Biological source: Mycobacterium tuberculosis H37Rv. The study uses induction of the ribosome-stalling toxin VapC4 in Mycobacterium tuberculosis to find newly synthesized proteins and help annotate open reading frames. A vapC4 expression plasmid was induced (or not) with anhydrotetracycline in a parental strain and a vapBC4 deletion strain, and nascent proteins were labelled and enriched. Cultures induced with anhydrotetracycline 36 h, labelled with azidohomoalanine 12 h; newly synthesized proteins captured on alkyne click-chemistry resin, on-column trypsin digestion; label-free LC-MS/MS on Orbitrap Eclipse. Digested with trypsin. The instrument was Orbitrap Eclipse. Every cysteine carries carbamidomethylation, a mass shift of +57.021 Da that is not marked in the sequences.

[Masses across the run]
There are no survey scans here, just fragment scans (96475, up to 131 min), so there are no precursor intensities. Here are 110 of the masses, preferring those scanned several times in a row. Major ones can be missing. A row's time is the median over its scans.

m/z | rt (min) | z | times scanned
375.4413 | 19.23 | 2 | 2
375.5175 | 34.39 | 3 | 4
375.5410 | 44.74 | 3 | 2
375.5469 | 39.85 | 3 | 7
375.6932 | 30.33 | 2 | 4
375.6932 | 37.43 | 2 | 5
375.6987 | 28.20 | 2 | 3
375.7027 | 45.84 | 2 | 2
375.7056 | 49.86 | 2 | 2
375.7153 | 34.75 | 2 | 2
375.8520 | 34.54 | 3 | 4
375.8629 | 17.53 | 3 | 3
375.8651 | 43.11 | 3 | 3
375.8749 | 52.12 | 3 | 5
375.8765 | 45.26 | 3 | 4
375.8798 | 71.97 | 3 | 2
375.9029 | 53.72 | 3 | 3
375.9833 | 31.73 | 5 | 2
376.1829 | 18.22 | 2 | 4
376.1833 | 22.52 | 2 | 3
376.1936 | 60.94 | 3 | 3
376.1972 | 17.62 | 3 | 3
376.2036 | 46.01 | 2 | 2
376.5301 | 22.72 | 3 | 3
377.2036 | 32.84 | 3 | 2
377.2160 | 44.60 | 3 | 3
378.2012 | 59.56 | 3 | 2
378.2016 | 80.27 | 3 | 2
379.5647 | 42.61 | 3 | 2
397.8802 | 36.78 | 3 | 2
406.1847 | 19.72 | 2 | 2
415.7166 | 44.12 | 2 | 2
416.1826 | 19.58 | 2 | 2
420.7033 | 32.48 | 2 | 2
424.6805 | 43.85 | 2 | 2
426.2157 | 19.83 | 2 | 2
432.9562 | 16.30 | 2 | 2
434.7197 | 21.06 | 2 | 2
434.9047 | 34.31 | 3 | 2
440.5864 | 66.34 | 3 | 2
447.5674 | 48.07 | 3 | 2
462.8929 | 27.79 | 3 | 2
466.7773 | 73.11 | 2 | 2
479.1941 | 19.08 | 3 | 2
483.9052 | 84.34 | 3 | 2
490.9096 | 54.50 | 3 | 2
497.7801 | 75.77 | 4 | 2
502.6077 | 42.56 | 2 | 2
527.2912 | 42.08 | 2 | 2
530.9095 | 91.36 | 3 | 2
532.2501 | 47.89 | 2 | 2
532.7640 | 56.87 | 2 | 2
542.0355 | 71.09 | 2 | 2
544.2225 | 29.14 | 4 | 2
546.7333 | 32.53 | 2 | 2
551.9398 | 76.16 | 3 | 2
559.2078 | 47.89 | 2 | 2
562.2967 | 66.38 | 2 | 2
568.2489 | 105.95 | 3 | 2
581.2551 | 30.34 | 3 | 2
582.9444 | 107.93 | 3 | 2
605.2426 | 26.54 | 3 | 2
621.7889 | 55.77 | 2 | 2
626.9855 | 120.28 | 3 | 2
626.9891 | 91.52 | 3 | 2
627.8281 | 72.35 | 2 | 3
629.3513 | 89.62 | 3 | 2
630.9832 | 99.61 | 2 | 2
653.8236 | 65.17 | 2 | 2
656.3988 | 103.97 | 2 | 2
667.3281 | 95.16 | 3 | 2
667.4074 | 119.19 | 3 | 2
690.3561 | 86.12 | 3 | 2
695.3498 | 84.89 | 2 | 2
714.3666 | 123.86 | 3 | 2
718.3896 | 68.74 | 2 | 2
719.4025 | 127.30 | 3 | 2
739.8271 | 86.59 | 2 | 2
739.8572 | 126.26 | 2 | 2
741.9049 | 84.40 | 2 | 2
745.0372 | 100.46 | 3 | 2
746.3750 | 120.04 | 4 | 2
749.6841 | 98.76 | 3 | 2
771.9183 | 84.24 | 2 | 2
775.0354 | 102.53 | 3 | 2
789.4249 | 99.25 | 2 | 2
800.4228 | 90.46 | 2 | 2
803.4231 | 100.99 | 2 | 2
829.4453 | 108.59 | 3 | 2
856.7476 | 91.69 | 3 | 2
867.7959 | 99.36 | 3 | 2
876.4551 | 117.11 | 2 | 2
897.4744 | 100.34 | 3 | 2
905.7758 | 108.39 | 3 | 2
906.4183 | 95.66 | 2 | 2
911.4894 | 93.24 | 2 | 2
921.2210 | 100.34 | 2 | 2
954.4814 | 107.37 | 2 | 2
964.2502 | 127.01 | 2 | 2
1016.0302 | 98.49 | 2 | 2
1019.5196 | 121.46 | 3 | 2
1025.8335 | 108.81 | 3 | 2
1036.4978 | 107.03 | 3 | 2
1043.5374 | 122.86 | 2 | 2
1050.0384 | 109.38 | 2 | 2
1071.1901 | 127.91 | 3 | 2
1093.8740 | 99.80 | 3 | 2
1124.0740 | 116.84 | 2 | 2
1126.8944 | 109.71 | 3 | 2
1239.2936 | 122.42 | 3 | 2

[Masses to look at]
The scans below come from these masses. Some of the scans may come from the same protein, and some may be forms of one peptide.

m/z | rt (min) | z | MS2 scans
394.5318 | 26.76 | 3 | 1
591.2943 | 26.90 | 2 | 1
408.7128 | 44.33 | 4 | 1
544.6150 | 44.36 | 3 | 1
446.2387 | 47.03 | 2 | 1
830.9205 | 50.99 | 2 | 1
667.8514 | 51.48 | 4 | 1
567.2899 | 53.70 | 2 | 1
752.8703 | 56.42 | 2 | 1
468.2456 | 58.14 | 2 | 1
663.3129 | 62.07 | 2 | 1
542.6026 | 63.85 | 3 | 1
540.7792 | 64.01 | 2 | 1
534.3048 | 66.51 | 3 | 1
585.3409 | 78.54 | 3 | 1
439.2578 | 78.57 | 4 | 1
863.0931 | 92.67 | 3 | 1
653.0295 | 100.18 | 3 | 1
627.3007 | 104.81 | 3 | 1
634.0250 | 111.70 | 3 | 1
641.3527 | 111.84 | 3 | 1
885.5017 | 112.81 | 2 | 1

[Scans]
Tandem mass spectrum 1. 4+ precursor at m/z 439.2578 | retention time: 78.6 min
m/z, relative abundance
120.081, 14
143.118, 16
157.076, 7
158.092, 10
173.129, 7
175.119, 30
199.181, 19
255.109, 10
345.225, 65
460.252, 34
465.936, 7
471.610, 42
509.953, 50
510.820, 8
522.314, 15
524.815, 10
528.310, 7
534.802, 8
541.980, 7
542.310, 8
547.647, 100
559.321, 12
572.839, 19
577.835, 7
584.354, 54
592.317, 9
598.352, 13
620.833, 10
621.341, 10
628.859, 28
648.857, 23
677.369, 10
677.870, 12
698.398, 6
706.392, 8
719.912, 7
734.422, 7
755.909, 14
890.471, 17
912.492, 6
Fragment assignments:
* 547.647 = y14^3
* 345.225 = y3
* 509.953 = y13^3
* 471.610 = y12^3
* 460.252 = y4
* 175.119 = y1
* 628.859 = y11^2
* 199.181 = a2
* 890.471 = y8
* 120.081 = immonium F
* 755.909 = y13-NH3^2
* 598.352 = b10^2
* 559.321 = y5
* 524.815 = b9^2
* 158.092 = y1-NH3
* 706.392 = y6
* 698.398 = y12-NH3^2
Suggested sequence: LIDRPLRPSFVDGLR
Conf.: confident, 99%
From: Polyribonucleotide nucleotidyltransferase (pnp, P9WI57)

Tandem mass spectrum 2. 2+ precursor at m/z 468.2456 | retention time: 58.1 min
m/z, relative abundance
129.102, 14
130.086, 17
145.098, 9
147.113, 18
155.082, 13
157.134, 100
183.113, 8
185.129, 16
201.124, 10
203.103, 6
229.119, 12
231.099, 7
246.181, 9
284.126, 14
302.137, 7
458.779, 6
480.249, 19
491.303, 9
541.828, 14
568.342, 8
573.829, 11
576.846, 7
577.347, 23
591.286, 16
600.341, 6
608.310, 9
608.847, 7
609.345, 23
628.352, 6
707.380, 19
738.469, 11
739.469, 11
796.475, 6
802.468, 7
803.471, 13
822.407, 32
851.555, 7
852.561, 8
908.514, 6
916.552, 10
Fragment assignments:
* 822.407 = y7
* 707.380 = y6
* 480.249 = y4
* 147.113 = y1
* 130.086 = y1-NH3
* 591.286 = y5-NH3
* 129.102 = y1-H2O
* 229.119 = b2
* 201.124 = a2
* 608.310 = y5
Suggested sequence: IDVQGFEK
Conf.: confident, 99%
From: Conserved protein (Rv1513, P71792)

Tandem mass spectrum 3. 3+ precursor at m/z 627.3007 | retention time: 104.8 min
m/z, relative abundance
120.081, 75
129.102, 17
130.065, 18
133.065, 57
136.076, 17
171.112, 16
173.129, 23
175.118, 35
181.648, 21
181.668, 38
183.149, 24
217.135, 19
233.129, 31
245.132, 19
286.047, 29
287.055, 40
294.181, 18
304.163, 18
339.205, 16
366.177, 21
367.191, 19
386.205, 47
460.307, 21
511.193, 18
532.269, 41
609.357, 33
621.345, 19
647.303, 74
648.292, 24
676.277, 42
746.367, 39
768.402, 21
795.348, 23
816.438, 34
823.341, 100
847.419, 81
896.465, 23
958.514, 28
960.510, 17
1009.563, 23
Fragment assignments:
* 823.341 = b6
* 847.419 = y7
* 120.081 = immonium F
* 647.303 = y5
* 676.277 = b5
* 532.269 = y4
* 746.367 = y6
* 175.118 = y1
* 795.348 = a6
* 245.132 = internal-FP
* 217.135 = internal-FP-CO
* 511.193 = b4-H2O
* 304.163 = y2
* 960.510 = y8
Suggested sequence: EHFDFFPLTVDVEER
Conf.: confident, 99%
From: Polyribonucleotide nucleotidyltransferase (pnp, P9WI57)

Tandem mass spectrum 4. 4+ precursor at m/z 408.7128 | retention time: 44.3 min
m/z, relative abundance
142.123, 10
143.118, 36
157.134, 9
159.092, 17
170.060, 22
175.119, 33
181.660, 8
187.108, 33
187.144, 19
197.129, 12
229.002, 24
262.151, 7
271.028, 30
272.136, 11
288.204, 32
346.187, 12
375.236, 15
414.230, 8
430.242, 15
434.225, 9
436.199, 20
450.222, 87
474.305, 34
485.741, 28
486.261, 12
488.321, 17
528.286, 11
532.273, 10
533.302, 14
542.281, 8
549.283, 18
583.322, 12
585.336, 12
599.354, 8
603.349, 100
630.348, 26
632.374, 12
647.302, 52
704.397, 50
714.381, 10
Fragment assignments:
* 450.222 = b8^2
* 175.119 = y1
* 485.741 = b9^2
* 436.199 = y3
* 549.283 = y4
* 542.281 = b10^2
Suggested sequence: REGRPSTDAILTCR
Conf.: probable, 90%
From: Polyribonucleotide nucleotidyltransferase (pnp, P9WI57)
Further peaks fit a co-eluting peptide: LTEVLSR, 2+, precursor 409.24. Ions: y2 262.151, y3 375.236, y4 474.305, y5 603.349, y6 704.397

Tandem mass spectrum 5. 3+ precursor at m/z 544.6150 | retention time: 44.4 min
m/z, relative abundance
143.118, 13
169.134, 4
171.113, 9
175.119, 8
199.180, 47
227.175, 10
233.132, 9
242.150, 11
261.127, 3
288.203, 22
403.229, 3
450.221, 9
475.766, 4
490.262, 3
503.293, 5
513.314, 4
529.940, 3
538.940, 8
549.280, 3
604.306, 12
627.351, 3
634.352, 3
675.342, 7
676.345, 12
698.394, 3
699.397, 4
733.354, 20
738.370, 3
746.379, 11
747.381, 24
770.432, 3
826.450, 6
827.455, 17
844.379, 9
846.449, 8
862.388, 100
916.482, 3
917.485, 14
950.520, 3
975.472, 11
Same neutral mass as scan 4, in a different charge state and at about the same time. Recurring here: that scan's b8^2, y1 and y4.
Fragment assignments:
* 450.221 = b8^2
* 175.119 = y1
* 538.940 = p-NH3^3
* 549.280 = y4
* 738.370 = y13^2
Suggested sequence: REGRPSTDAILTCR
Conf.: probable, 90%
From: Polyribonucleotide nucleotidyltransferase (pnp, P9WI57)
Further peaks fit a co-eluting peptide: LIEENSDLR, 2+, precursor 544.78. Ions: b2 227.175, y2 288.203, y3 403.229, y4 490.262, y5 604.306, y7 862.388, y8 975.472

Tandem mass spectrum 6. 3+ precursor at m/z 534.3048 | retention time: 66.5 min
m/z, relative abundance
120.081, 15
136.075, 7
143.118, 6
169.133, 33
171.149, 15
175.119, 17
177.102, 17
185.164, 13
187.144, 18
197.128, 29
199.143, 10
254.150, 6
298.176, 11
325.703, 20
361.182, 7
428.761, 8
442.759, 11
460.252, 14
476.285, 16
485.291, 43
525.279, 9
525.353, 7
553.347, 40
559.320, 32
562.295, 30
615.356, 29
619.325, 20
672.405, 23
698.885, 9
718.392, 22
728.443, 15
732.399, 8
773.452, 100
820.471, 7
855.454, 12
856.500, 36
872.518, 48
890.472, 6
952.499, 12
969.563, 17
Fragment assignments:
* 562.295 = y6
* 175.119 = y1
* 171.149 = a2
* 199.143 = b2
* 732.399 = y8
* 890.472 = y10
Suggested sequence: VVVVTAAAGTGIGSATAR
Conf.: probable, 90%
From: (5R,7aS)-5-hydroxy-7a-methyl-1-oxo-2,3,5,6,7,7a-hexahydro-1H-indene-carboxyl-CoA reductase (ipdF, I6YCF0)
Further peaks fit a co-eluting peptide: VPVTIVVGER, 2+, precursor 534.82. Ions: b2 197.128, y3 361.182, y4 460.252, y5 559.320, y6 672.405, y7 773.452, y8 872.518

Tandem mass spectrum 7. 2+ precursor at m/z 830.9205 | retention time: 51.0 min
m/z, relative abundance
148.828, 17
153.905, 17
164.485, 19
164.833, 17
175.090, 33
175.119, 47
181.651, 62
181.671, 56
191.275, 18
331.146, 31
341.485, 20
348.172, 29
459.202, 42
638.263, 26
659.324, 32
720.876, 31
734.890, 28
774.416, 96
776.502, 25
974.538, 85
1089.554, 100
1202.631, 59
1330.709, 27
Fragment assignments:
* 1089.554 = y10
* 774.416 = y7
* 974.538 = y9
* 1202.631 = y11
* 175.119 = y1
* 459.202 = b4
* 175.090 = a2
* 331.146 = b3
* 720.876 = y13-H2O^2
* 1330.709 = y12
Suggested sequence: MAQQIDSLGPETSKR
Conf.: probable, 90%
From: Polyribonucleotide nucleotidyltransferase (pnp, P9WI57)

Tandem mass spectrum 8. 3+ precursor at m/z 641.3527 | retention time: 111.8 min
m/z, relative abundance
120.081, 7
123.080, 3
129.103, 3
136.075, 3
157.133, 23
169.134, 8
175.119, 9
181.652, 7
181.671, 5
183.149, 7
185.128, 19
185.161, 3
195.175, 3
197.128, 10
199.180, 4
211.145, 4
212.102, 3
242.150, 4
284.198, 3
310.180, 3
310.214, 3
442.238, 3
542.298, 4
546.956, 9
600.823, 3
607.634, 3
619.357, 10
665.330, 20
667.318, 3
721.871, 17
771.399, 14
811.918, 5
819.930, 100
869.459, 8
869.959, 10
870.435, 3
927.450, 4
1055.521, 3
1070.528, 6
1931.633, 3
Fragment assignments:
* 819.930 = y14^2
* 157.133 = a2
* 665.330 = y11^2
* 185.128 = b2
* 721.871 = y12^2
* 771.399 = y13^2
* 619.357 = y5
* 869.959 = y15^2 isotope
* 197.128 = internal-VP
* 546.956 = y14^3
* 175.119 = y1
* 169.134 = internal-VP-CO
* 869.459 = y15^2
* 120.081 = immonium F
* 183.149 = internal-LP-CO
* 211.145 = internal-LP
* 284.198 = b3
* 310.180 = y5^2
* 310.214 = internal-LVP
* 136.075 = immonium Y
Suggested sequence: ALVPVLPSVEEFPYAIR and a sodium ion in place of a proton (+21.982 Da), position not fixed by the fragments
Conf.: possible, 40%
Lower-ranked matches: none of these [possible, 60%]
From: Polyribonucleotide nucleotidyltransferase (pnp, P9WI57), if the peptide is right

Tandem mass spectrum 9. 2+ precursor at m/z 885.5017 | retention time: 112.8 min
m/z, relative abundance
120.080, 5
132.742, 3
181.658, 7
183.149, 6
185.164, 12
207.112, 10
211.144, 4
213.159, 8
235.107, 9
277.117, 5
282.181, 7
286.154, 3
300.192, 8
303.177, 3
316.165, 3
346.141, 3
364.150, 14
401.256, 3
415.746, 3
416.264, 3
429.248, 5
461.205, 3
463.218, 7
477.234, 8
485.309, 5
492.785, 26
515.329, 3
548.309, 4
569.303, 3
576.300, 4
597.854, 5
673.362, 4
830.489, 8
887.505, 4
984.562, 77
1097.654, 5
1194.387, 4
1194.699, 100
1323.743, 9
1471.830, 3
Fragment assignments:
* 1194.699 = y11
* 984.562 = y9
* 492.785 = y9^2
* 364.150 = internal-SFE
* 185.164 = a2
* 207.112 = internal-SF-CO
* 1323.743 = y12
* 235.107 = internal-SF
* 213.159 = b2
* 300.192 = b3
* 830.489 = y7
* 282.181 = b3-H2O
* 463.218 = internal-VSFE
* 183.149 = internal-PL-CO
* 597.854 = y11^2
* 1097.654 = y10
* 277.117 = internal-FE
* 429.248 = b4-H2O
* 120.080 = immonium F
* 576.300 = b5
* 211.144 = internal-PL
* 887.505 = y8
* 673.362 = b6
* 548.309 = a5
* 316.165 = internal-PFA
* 286.154 = y2-NH3
* 416.264 = y3
* 461.205 = internal-SFEP
* 303.177 = y2
* 346.141 = internal-SFE-H2O
* 515.329 = y4
Suggested sequence: IVSFEPLPGPFAVLQR
Conf.: confident, 99%
From: Conserved protein (Rv1513, P71792)

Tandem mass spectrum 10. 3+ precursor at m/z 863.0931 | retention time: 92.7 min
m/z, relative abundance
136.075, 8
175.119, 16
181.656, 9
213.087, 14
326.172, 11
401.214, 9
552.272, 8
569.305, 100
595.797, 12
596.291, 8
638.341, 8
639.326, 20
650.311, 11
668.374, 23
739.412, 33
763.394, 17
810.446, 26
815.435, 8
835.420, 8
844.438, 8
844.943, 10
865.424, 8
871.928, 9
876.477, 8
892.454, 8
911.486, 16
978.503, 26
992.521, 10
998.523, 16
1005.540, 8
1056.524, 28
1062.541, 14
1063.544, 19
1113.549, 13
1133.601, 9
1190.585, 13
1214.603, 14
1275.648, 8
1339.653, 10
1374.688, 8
Fragment assignments:
* 1063.544 = y10 isotope
* 763.394 = y7
* 175.119 = y1
* 1062.541 = y10
* 650.311 = y6
* 876.477 = y8
Suggested sequence: VEHVVCDVTSTAQVDALIDSTTAR
Conf.: possible, 60%
Lower-ranked matches: none of these [possible, 40%]
From: (5R,7aS)-5-hydroxy-7a-methyl-1-oxo-2,3,5,6,7,7a-hexahydro-1H-indene-carboxyl-CoA reductase (ipdF, I6YCF0), if the peptide is right
Further peaks fit a co-eluting peptide: YPQHLPELPDIATDSTAAVPAPER, 3+, precursor 863.44. Ions: y3 401.214, y5 569.305, b5 639.326, y6 668.374, y7 739.412, y8 810.446, b7 865.424, b8 978.503, y10 998.523, y11 1113.549, b10 1190.585, y12 1214.603

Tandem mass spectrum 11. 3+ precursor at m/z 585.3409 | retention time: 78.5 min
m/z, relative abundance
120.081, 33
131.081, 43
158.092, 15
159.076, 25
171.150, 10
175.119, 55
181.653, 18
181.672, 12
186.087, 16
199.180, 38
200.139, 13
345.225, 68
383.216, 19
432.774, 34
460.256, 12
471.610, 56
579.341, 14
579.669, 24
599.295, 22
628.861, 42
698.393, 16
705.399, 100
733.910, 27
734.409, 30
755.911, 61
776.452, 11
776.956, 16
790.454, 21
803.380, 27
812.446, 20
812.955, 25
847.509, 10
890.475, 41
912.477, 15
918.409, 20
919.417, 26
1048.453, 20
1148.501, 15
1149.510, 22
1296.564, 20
The same neutral mass as scan 1, in a different charge state and at about the same time. Recurring here: scan 1's y1, y3, y4, y8, y11^2 and y12^3.
Fragment assignments:
* 705.399 = b12^2
* 345.225 = y3
* 755.911 = y13-NH3^2
* 471.610 = y12^3
* 175.119 = y1
* 628.861 = y11^2
* 890.475 = y8
* 199.180 = a2
* 432.774 = b7^2
* 120.081 = immonium F
* 734.409 = b13^2 isotope
* 733.910 = b13^2
* 579.669 = p-NH3^3
* 790.454 = b14^2
* 812.446 = y14-NH3^2
* 698.393 = y12-NH3^2
* 158.092 = y1-NH3
* 579.341 = p-H2O^3
* 460.256 = y4
* 847.509 = b7-NH3
Suggested sequence: LIDRPLRPSFVDGLR
Conf.: probable, 90%
From: Polyribonucleotide nucleotidyltransferase (pnp, P9WI57)
Further peaks fit a co-eluting peptide: SAANLFTEDGFTDAHR, 3+, precursor 584.60. Ions: b2 159.076, y3 383.216, y5 599.295, y7 803.380, y8 918.409, y10 1148.501

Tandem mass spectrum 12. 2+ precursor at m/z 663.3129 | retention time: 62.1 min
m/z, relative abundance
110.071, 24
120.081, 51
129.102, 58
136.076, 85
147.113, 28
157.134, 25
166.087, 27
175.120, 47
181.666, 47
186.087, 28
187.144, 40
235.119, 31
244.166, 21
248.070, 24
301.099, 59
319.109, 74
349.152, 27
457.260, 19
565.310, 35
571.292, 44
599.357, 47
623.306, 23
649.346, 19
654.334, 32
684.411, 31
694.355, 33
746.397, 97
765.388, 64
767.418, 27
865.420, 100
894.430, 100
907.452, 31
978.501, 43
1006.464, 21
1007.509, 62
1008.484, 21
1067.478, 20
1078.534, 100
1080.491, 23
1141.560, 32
Fragment assignments:
* 1078.534 = y10
* 894.430 = y8
* 136.076 = immonium Y
* 319.109 = b3
* 765.388 = y7
* 1007.509 = y9
* 301.099 = b3-H2O
* 175.120 = y1
* 694.355 = y6
* 248.070 = b2
* 623.306 = y5
Suggested sequence: CSAIEAAEYGVR
Conf.: confident, 99%
From: (5R,7aS)-5-hydroxy-7a-methyl-1-oxo-2,3,5,6,7,7a-hexahydro-1H-indene-carboxyl-CoA reductase (ipdF, I6YCF0)
Further peaks fit a co-eluting peptide: ANYIGQDGLYGR, 2+, precursor 663.83. Ions: b2 186.087, b3 349.152, y5 565.310, y8 865.420, y9 978.501, y10 1141.560

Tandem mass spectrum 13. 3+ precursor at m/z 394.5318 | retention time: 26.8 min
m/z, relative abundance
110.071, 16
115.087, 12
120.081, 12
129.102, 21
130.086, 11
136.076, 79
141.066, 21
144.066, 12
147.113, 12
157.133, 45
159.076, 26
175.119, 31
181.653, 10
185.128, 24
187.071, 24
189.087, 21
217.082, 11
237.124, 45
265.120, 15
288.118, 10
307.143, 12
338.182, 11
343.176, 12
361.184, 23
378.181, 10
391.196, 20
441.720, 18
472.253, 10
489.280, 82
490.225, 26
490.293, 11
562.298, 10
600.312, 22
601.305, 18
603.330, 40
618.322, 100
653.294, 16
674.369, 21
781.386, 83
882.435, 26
Fragment assignments:
* 618.322 = y5
* 781.386 = y6
* 489.280 = y4
* 136.076 = immonium Y
* 237.124 = internal-TY-CO
* 157.133 = a2
* 159.076 = internal-AD-CO
* 490.225 = y8-H2O^2
* 882.435 = y7
* 185.128 = b2
* 187.071 = internal-AD
* 600.312 = y5-H2O
* 189.087 = internal-DT-CO
* 129.102 = y1-H2O
* 391.196 = y6^2
* 441.720 = y7^2
* 265.120 = internal-TY
* 147.113 = y1
* 130.086 = y1-NH3
* 217.082 = internal-DT
* 288.118 = internal-ADT
* 472.253 = y4-NH3
Suggested sequence: LADTYEGREK
Conf.: confident, 99%
From: Polyribonucleotide nucleotidyltransferase (pnp, P9WI57)

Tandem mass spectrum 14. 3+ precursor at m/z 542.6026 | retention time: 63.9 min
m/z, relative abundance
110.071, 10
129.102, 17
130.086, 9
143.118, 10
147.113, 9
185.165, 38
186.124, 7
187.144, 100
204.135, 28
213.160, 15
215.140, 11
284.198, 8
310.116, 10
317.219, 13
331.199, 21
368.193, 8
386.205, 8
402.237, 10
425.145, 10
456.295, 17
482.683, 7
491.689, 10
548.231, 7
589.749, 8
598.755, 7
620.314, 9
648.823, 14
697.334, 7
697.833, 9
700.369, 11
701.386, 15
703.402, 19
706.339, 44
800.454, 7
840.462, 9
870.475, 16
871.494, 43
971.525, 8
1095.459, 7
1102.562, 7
Fragment assignments: no assignments
Suggested sequence: not identified
Some peaks fit a peptide that may have been co-isolated: VIAVDAIAPSK, 2+, precursor 542.33. Ions: y1 147.113, b2 213.160, b3 284.198, y3 331.199, y4 402.237, y7 701.386, y8 800.454, y9 871.494

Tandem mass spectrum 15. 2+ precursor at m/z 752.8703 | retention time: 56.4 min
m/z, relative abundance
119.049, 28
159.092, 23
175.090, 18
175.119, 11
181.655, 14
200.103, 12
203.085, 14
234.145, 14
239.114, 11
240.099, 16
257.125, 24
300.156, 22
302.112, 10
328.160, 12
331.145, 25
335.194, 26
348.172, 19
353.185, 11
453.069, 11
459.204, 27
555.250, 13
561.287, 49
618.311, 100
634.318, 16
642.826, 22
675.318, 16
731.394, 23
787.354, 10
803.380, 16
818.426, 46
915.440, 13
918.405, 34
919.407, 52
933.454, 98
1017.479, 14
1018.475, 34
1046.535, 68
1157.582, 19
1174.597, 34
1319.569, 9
Relative to scan 7, the neutral mass is about 156.10 Da lighter. The peaks in common include that scan's b3 and b4. Shifted by that mass: that scan's y7 to 618.311 (y6 here), y9 to 818.426 (y8 here), y10 to 933.454 (y9 here), y11 to 1046.535 (y10 here), y12 to 1174.597 (y11 here).
Fragment assignments:
* 618.311 = y6
* 933.454 = y9
* 1046.535 = y10
* 561.287 = y5
* 818.426 = y8
* 1174.597 = y11
* 459.204 = b4
* 335.194 = y3
* 331.145 = b3
* 257.125 = internal-QQ
* 731.394 = y7
* 642.826 = y12-H2O^2
* 1157.582 = y11-NH3
* 175.090 = a2
* 234.145 = y2
* 203.085 = b2
* 915.440 = y9-H2O
* 328.160 = internal-AQQ
* 200.103 = internal-AQ
Suggested sequence: MAQQIDSLGPETSK
Conf.: confident, 99%
From: Polyribonucleotide nucleotidyltransferase (pnp, P9WI57)
Further peaks fit a co-eluting peptide: LADWVDQNGNAGSR, 2+, precursor 751.85. Ions: y1 175.119, b3 300.156, y7 675.318, y8 803.380, y9 918.405

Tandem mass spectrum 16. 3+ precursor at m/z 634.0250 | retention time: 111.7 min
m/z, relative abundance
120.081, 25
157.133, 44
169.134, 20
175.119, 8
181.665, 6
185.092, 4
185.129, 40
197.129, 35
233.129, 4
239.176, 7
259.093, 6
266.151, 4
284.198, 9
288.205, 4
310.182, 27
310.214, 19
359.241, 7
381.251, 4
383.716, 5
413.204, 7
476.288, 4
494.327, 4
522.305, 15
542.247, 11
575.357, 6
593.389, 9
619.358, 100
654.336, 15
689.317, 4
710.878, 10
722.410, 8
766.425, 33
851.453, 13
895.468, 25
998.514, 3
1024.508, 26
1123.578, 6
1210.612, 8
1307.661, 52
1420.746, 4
Fragment assignments:
* 619.358 = y5
* 1307.661 = y11
* 157.133 = a2
* 185.129 = b2
* 197.129 = internal-VP
* 766.425 = y6
* 310.182 = y5^2
* 1024.508 = y8
* 120.081 = immonium F
* 895.468 = y7
* 169.134 = internal-VP-CO
* 310.214 = internal-LVP
* 522.305 = y4
* 654.336 = y11^2
* 542.247 = internal-PSVEE
* 710.878 = y12^2
* 284.198 = b3
* 1210.612 = y10
* 175.119 = y1
* 359.241 = y3
* 413.204 = internal-PSVE
* 1123.578 = y9
* 259.093 = internal-EE
* 383.716 = y6^2
* 381.251 = b4
* 1420.746 = y12
* 288.205 = y2
* 689.317 = internal-PSVEEF
* 185.092 = internal-PS
Suggested sequence: ALVPVLPSVEEFPYAIR
Conf.: confident, 99%
From: Polyribonucleotide nucleotidyltransferase (pnp, P9WI57)

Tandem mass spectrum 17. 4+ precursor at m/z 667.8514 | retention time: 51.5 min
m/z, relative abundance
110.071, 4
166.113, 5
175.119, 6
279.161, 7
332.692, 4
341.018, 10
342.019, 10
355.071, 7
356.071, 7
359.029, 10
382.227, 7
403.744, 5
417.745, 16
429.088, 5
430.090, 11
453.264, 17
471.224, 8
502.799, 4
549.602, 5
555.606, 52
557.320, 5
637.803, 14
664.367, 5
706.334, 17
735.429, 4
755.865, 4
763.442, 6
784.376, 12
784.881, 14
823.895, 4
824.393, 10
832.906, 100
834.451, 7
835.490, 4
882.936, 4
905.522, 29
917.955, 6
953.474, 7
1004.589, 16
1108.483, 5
Fragment assignments:
* 832.906 = y15^2
* 555.606 = y15^3
* 905.522 = b9
* 453.264 = b9^2
* 706.334 = y12^2
* 417.745 = b8^2
* 1004.589 = b10
* 637.803 = y11^2
* 784.881 = y14^2 isotope
* 784.376 = y14^2
* 824.393 = y15-NH3^2
* 471.224 = y12^3
* 953.474 = y18^2
* 279.161 = y4^2
* 382.227 = b7^2
* 917.955 = y17^2
* 763.442 = b7
* 175.119 = y1
* 557.320 = y4
* 166.113 = y2^2
* 755.865 = y13^2
* 823.895 = y15-H2O^2
* 110.071 = immonium H
* 332.692 = b6^2
* 502.799 = b10^2
Suggested sequence: KIVHDAVAAVPGVHSESEGVEPERR
Conf.: confident, 99%
From: Conserved protein similar to jag protein (Rv3920c, O53598)

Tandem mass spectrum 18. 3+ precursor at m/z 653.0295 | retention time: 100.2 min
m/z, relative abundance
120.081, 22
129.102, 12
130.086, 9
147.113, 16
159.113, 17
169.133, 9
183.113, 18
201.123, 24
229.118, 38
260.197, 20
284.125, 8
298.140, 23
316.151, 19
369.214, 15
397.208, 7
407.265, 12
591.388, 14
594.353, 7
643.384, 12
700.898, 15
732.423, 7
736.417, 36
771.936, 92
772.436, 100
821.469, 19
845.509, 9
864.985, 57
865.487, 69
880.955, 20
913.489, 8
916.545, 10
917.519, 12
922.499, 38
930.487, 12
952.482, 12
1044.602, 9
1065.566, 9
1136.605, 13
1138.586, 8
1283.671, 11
Fragment assignments:
* 772.436 = y14^2 isotope
* 771.936 = y14^2
* 865.487 = y16^2 isotope
* 864.985 = y16^2
* 229.118 = b2
* 922.499 = y17^2
* 736.417 = y13^2
* 201.123 = a2
* 298.140 = b3-H2O
* 120.081 = immonium F
* 260.197 = y2
* 316.151 = b3
* 821.469 = y15^2
* 147.113 = y1
* 700.898 = y12^2
* 591.388 = y5
* 643.384 = y11^2
* 129.102 = y1-H2O
* 407.265 = y3
* 130.086 = y1-NH3
* 913.489 = y17-H2O^2
* 397.208 = b4-H2O
Suggested sequence: LDSVAADVLRPNDIAFLK
Conf.: confident, 99%
From: Conserved protein (Rv1513, P71792)
Further peaks fit a co-eluting peptide: FNGAALETLLTR, 2+, precursor 653.36. Ions: y6 732.423, y7 845.509, y8 916.545, y10 1044.602

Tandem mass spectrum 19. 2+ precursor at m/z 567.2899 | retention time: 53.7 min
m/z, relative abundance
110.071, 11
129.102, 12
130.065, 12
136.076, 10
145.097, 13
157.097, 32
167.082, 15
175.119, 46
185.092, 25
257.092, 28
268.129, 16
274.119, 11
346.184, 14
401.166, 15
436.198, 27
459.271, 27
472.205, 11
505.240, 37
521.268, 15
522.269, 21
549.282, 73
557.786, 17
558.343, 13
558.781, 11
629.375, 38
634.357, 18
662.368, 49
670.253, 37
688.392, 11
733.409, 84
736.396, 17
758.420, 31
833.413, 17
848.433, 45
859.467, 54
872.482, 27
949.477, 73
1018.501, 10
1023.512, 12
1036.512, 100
Against scan 4, this peptide measures about 498.26 Da lighter. Shared peaks include that scan's y1, y3 and y4.
Fragment assignments:
* 1036.512 = y9
* 733.409 = y6
* 949.477 = y8
* 549.282 = y4
* 662.368 = y5
* 175.119 = y1
* 848.433 = y7
* 157.097 = a2
* 436.198 = y3
* 185.092 = b2
* 268.129 = b3-H2O
* 167.082 = b2-H2O
* 401.166 = b4
* 472.205 = b5
* 1018.501 = y9-H2O
Suggested sequence: PSTDAILTCR
Conf.: probable, 90%
From: Polyribonucleotide nucleotidyltransferase (pnp, P9WI57)

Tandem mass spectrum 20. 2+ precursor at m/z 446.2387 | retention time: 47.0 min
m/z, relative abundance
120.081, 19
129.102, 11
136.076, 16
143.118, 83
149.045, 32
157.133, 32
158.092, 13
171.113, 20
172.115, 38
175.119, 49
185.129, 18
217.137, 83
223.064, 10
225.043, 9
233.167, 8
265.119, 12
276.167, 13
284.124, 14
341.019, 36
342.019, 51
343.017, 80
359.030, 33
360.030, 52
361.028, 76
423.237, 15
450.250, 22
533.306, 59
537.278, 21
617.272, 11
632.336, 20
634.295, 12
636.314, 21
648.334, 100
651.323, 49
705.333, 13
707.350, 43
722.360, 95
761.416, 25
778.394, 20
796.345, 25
Fragment assignments:
* 175.119 = y1
* 707.350 = y7
* 157.133 = a2
* 450.250 = y4
* 636.314 = y6
* 778.394 = y8
* 120.081 = immonium F
* 185.129 = b2
* 158.092 = y1-NH3
Suggested sequence: LAAGEAFGR
Conf.: confident, 99%
From: (5R,7aS)-5-hydroxy-7a-methyl-1-oxo-2,3,5,6,7,7a-hexahydro-1H-indene-carboxyl-CoA reductase (ipdF, I6YCF0)

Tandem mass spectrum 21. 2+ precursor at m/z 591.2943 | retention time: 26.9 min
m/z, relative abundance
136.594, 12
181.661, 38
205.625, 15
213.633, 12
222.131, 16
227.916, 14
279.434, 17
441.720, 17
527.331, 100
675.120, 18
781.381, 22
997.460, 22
Fragment assignments:
* 997.460 = y8
* 781.381 = y6
* 441.720 = y7^2
Suggested sequence: LADTYEGREK
Conf.: probable, 90%
From: Polyribonucleotide nucleotidyltransferase (pnp, P9WI57)

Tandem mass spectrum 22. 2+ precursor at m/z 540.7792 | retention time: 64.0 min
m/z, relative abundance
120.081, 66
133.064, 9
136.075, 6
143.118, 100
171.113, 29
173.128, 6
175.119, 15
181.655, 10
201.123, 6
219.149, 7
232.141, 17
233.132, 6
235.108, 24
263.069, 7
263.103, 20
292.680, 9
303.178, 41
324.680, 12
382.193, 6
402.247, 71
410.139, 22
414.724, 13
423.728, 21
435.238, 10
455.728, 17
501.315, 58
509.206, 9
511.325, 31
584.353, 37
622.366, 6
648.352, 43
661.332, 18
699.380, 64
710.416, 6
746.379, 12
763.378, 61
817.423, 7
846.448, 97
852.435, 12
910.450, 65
Fragment assignments:
* 143.118 = a2
* 846.448 = y8-CH4SO
* 402.247 = y4
* 120.081 = immonium F
* 910.450 = y8
* 699.380 = y7-CH4SO
* 763.378 = y7
* 501.315 = y5
* 648.352 = y6
* 303.178 = y3
* 584.353 = y6-CH4SO
* 171.113 = b2
* 235.108 = internal-FD-CO
* 410.139 = internal-FDM[Oxidation]
* 423.728 = y8-CH4SO^2
* 263.103 = internal-FD
* 232.141 = y2
* 455.728 = y8^2
* 175.119 = y1
* 324.680 = y6^2
* 509.206 = internal-VFDM[Oxidation]
* 292.680 = y6-CH4SO^2
* 263.069 = internal-DM[Oxidation]
* 382.193 = y7^2
Suggested sequence: AVFDM[Oxidation]VVAGR
Conf.: confident, 99%
From: Polyribonucleotide nucleotidyltransferase (pnp, P9WI57)

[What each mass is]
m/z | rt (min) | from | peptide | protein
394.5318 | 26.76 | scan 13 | LADTYEGREK | pnp
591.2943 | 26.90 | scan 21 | LADTYEGREK | pnp
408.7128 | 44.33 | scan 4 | REGRPSTDAILTCR | pnp
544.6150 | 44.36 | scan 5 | REGRPSTDAILTCR | pnp
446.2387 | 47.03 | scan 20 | LAAGEAFGR | ipdF
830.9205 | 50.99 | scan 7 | MAQQIDSLGPETSKR | pnp
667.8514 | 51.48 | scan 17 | KIVHDAVAAVPGVHSESEGVEPERR | Conserved protein similar to jag protein (O53598)
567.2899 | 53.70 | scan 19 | PSTDAILTCR | pnp
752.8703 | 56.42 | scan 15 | MAQQIDSLGPETSK | pnp
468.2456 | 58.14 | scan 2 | IDVQGFEK | Conserved protein (P71792)
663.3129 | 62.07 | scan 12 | CSAIEAAEYGVR | ipdF
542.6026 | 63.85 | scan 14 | no label | -
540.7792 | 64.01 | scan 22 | AVFDM[Oxidation]VVAGR | pnp
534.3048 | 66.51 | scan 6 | VVVVTAAAGTGIGSATAR | ipdF
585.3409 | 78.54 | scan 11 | LIDRPLRPSFVDGLR | pnp
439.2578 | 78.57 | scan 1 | LIDRPLRPSFVDGLR | pnp
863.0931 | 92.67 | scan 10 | VEHVVCDVTSTAQVDALIDSTTAR (uncertain) | ipdF, if the peptide is right
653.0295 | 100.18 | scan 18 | LDSVAADVLRPNDIAFLK | Conserved protein (P71792)
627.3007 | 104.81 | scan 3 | EHFDFFPLTVDVEER | pnp
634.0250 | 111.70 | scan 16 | ALVPVLPSVEEFPYAIR | pnp
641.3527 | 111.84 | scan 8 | ALVPVLPSVEEFPYAIR, carrying a sodium ion in place of a proton (+21.982 Da) at an undetermined site (only a guess) | pnp, if the peptide is right
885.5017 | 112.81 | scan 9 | IVSFEPLPGPFAVLQR | Conserved protein (P71792)

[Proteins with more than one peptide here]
- Scans 1, 3, 4, 5, 7, 11, 13, 15, 16, 19, 21 and 22: 9 peptides of Polyribonucleotide nucleotidyltransferase (pnp, P9WI57). These scans cover residues 64-78, 92-120, 185-194, 313-322, 392-406 and 441-457 of its 752 residues. Scan 8 may belong here too.
- Scans 2, 9 and 18: 3 peptides of Conserved protein (Rv1513, P71792). These scans cover residues 66-81 and 144-169 of its 243 residues.
- Scans 6, 12 and 20: 3 peptides of (5R,7aS)-5-hydroxy-7a-methyl-1-oxo-2,3,5,6,7,7a-hexahydro-1H-indene-carboxyl-CoA reductase (ipdF, I6YCF0). These scans cover residues 20-37, 183-194 and 220-228 of its 262 residues. Scan 10 may belong here too.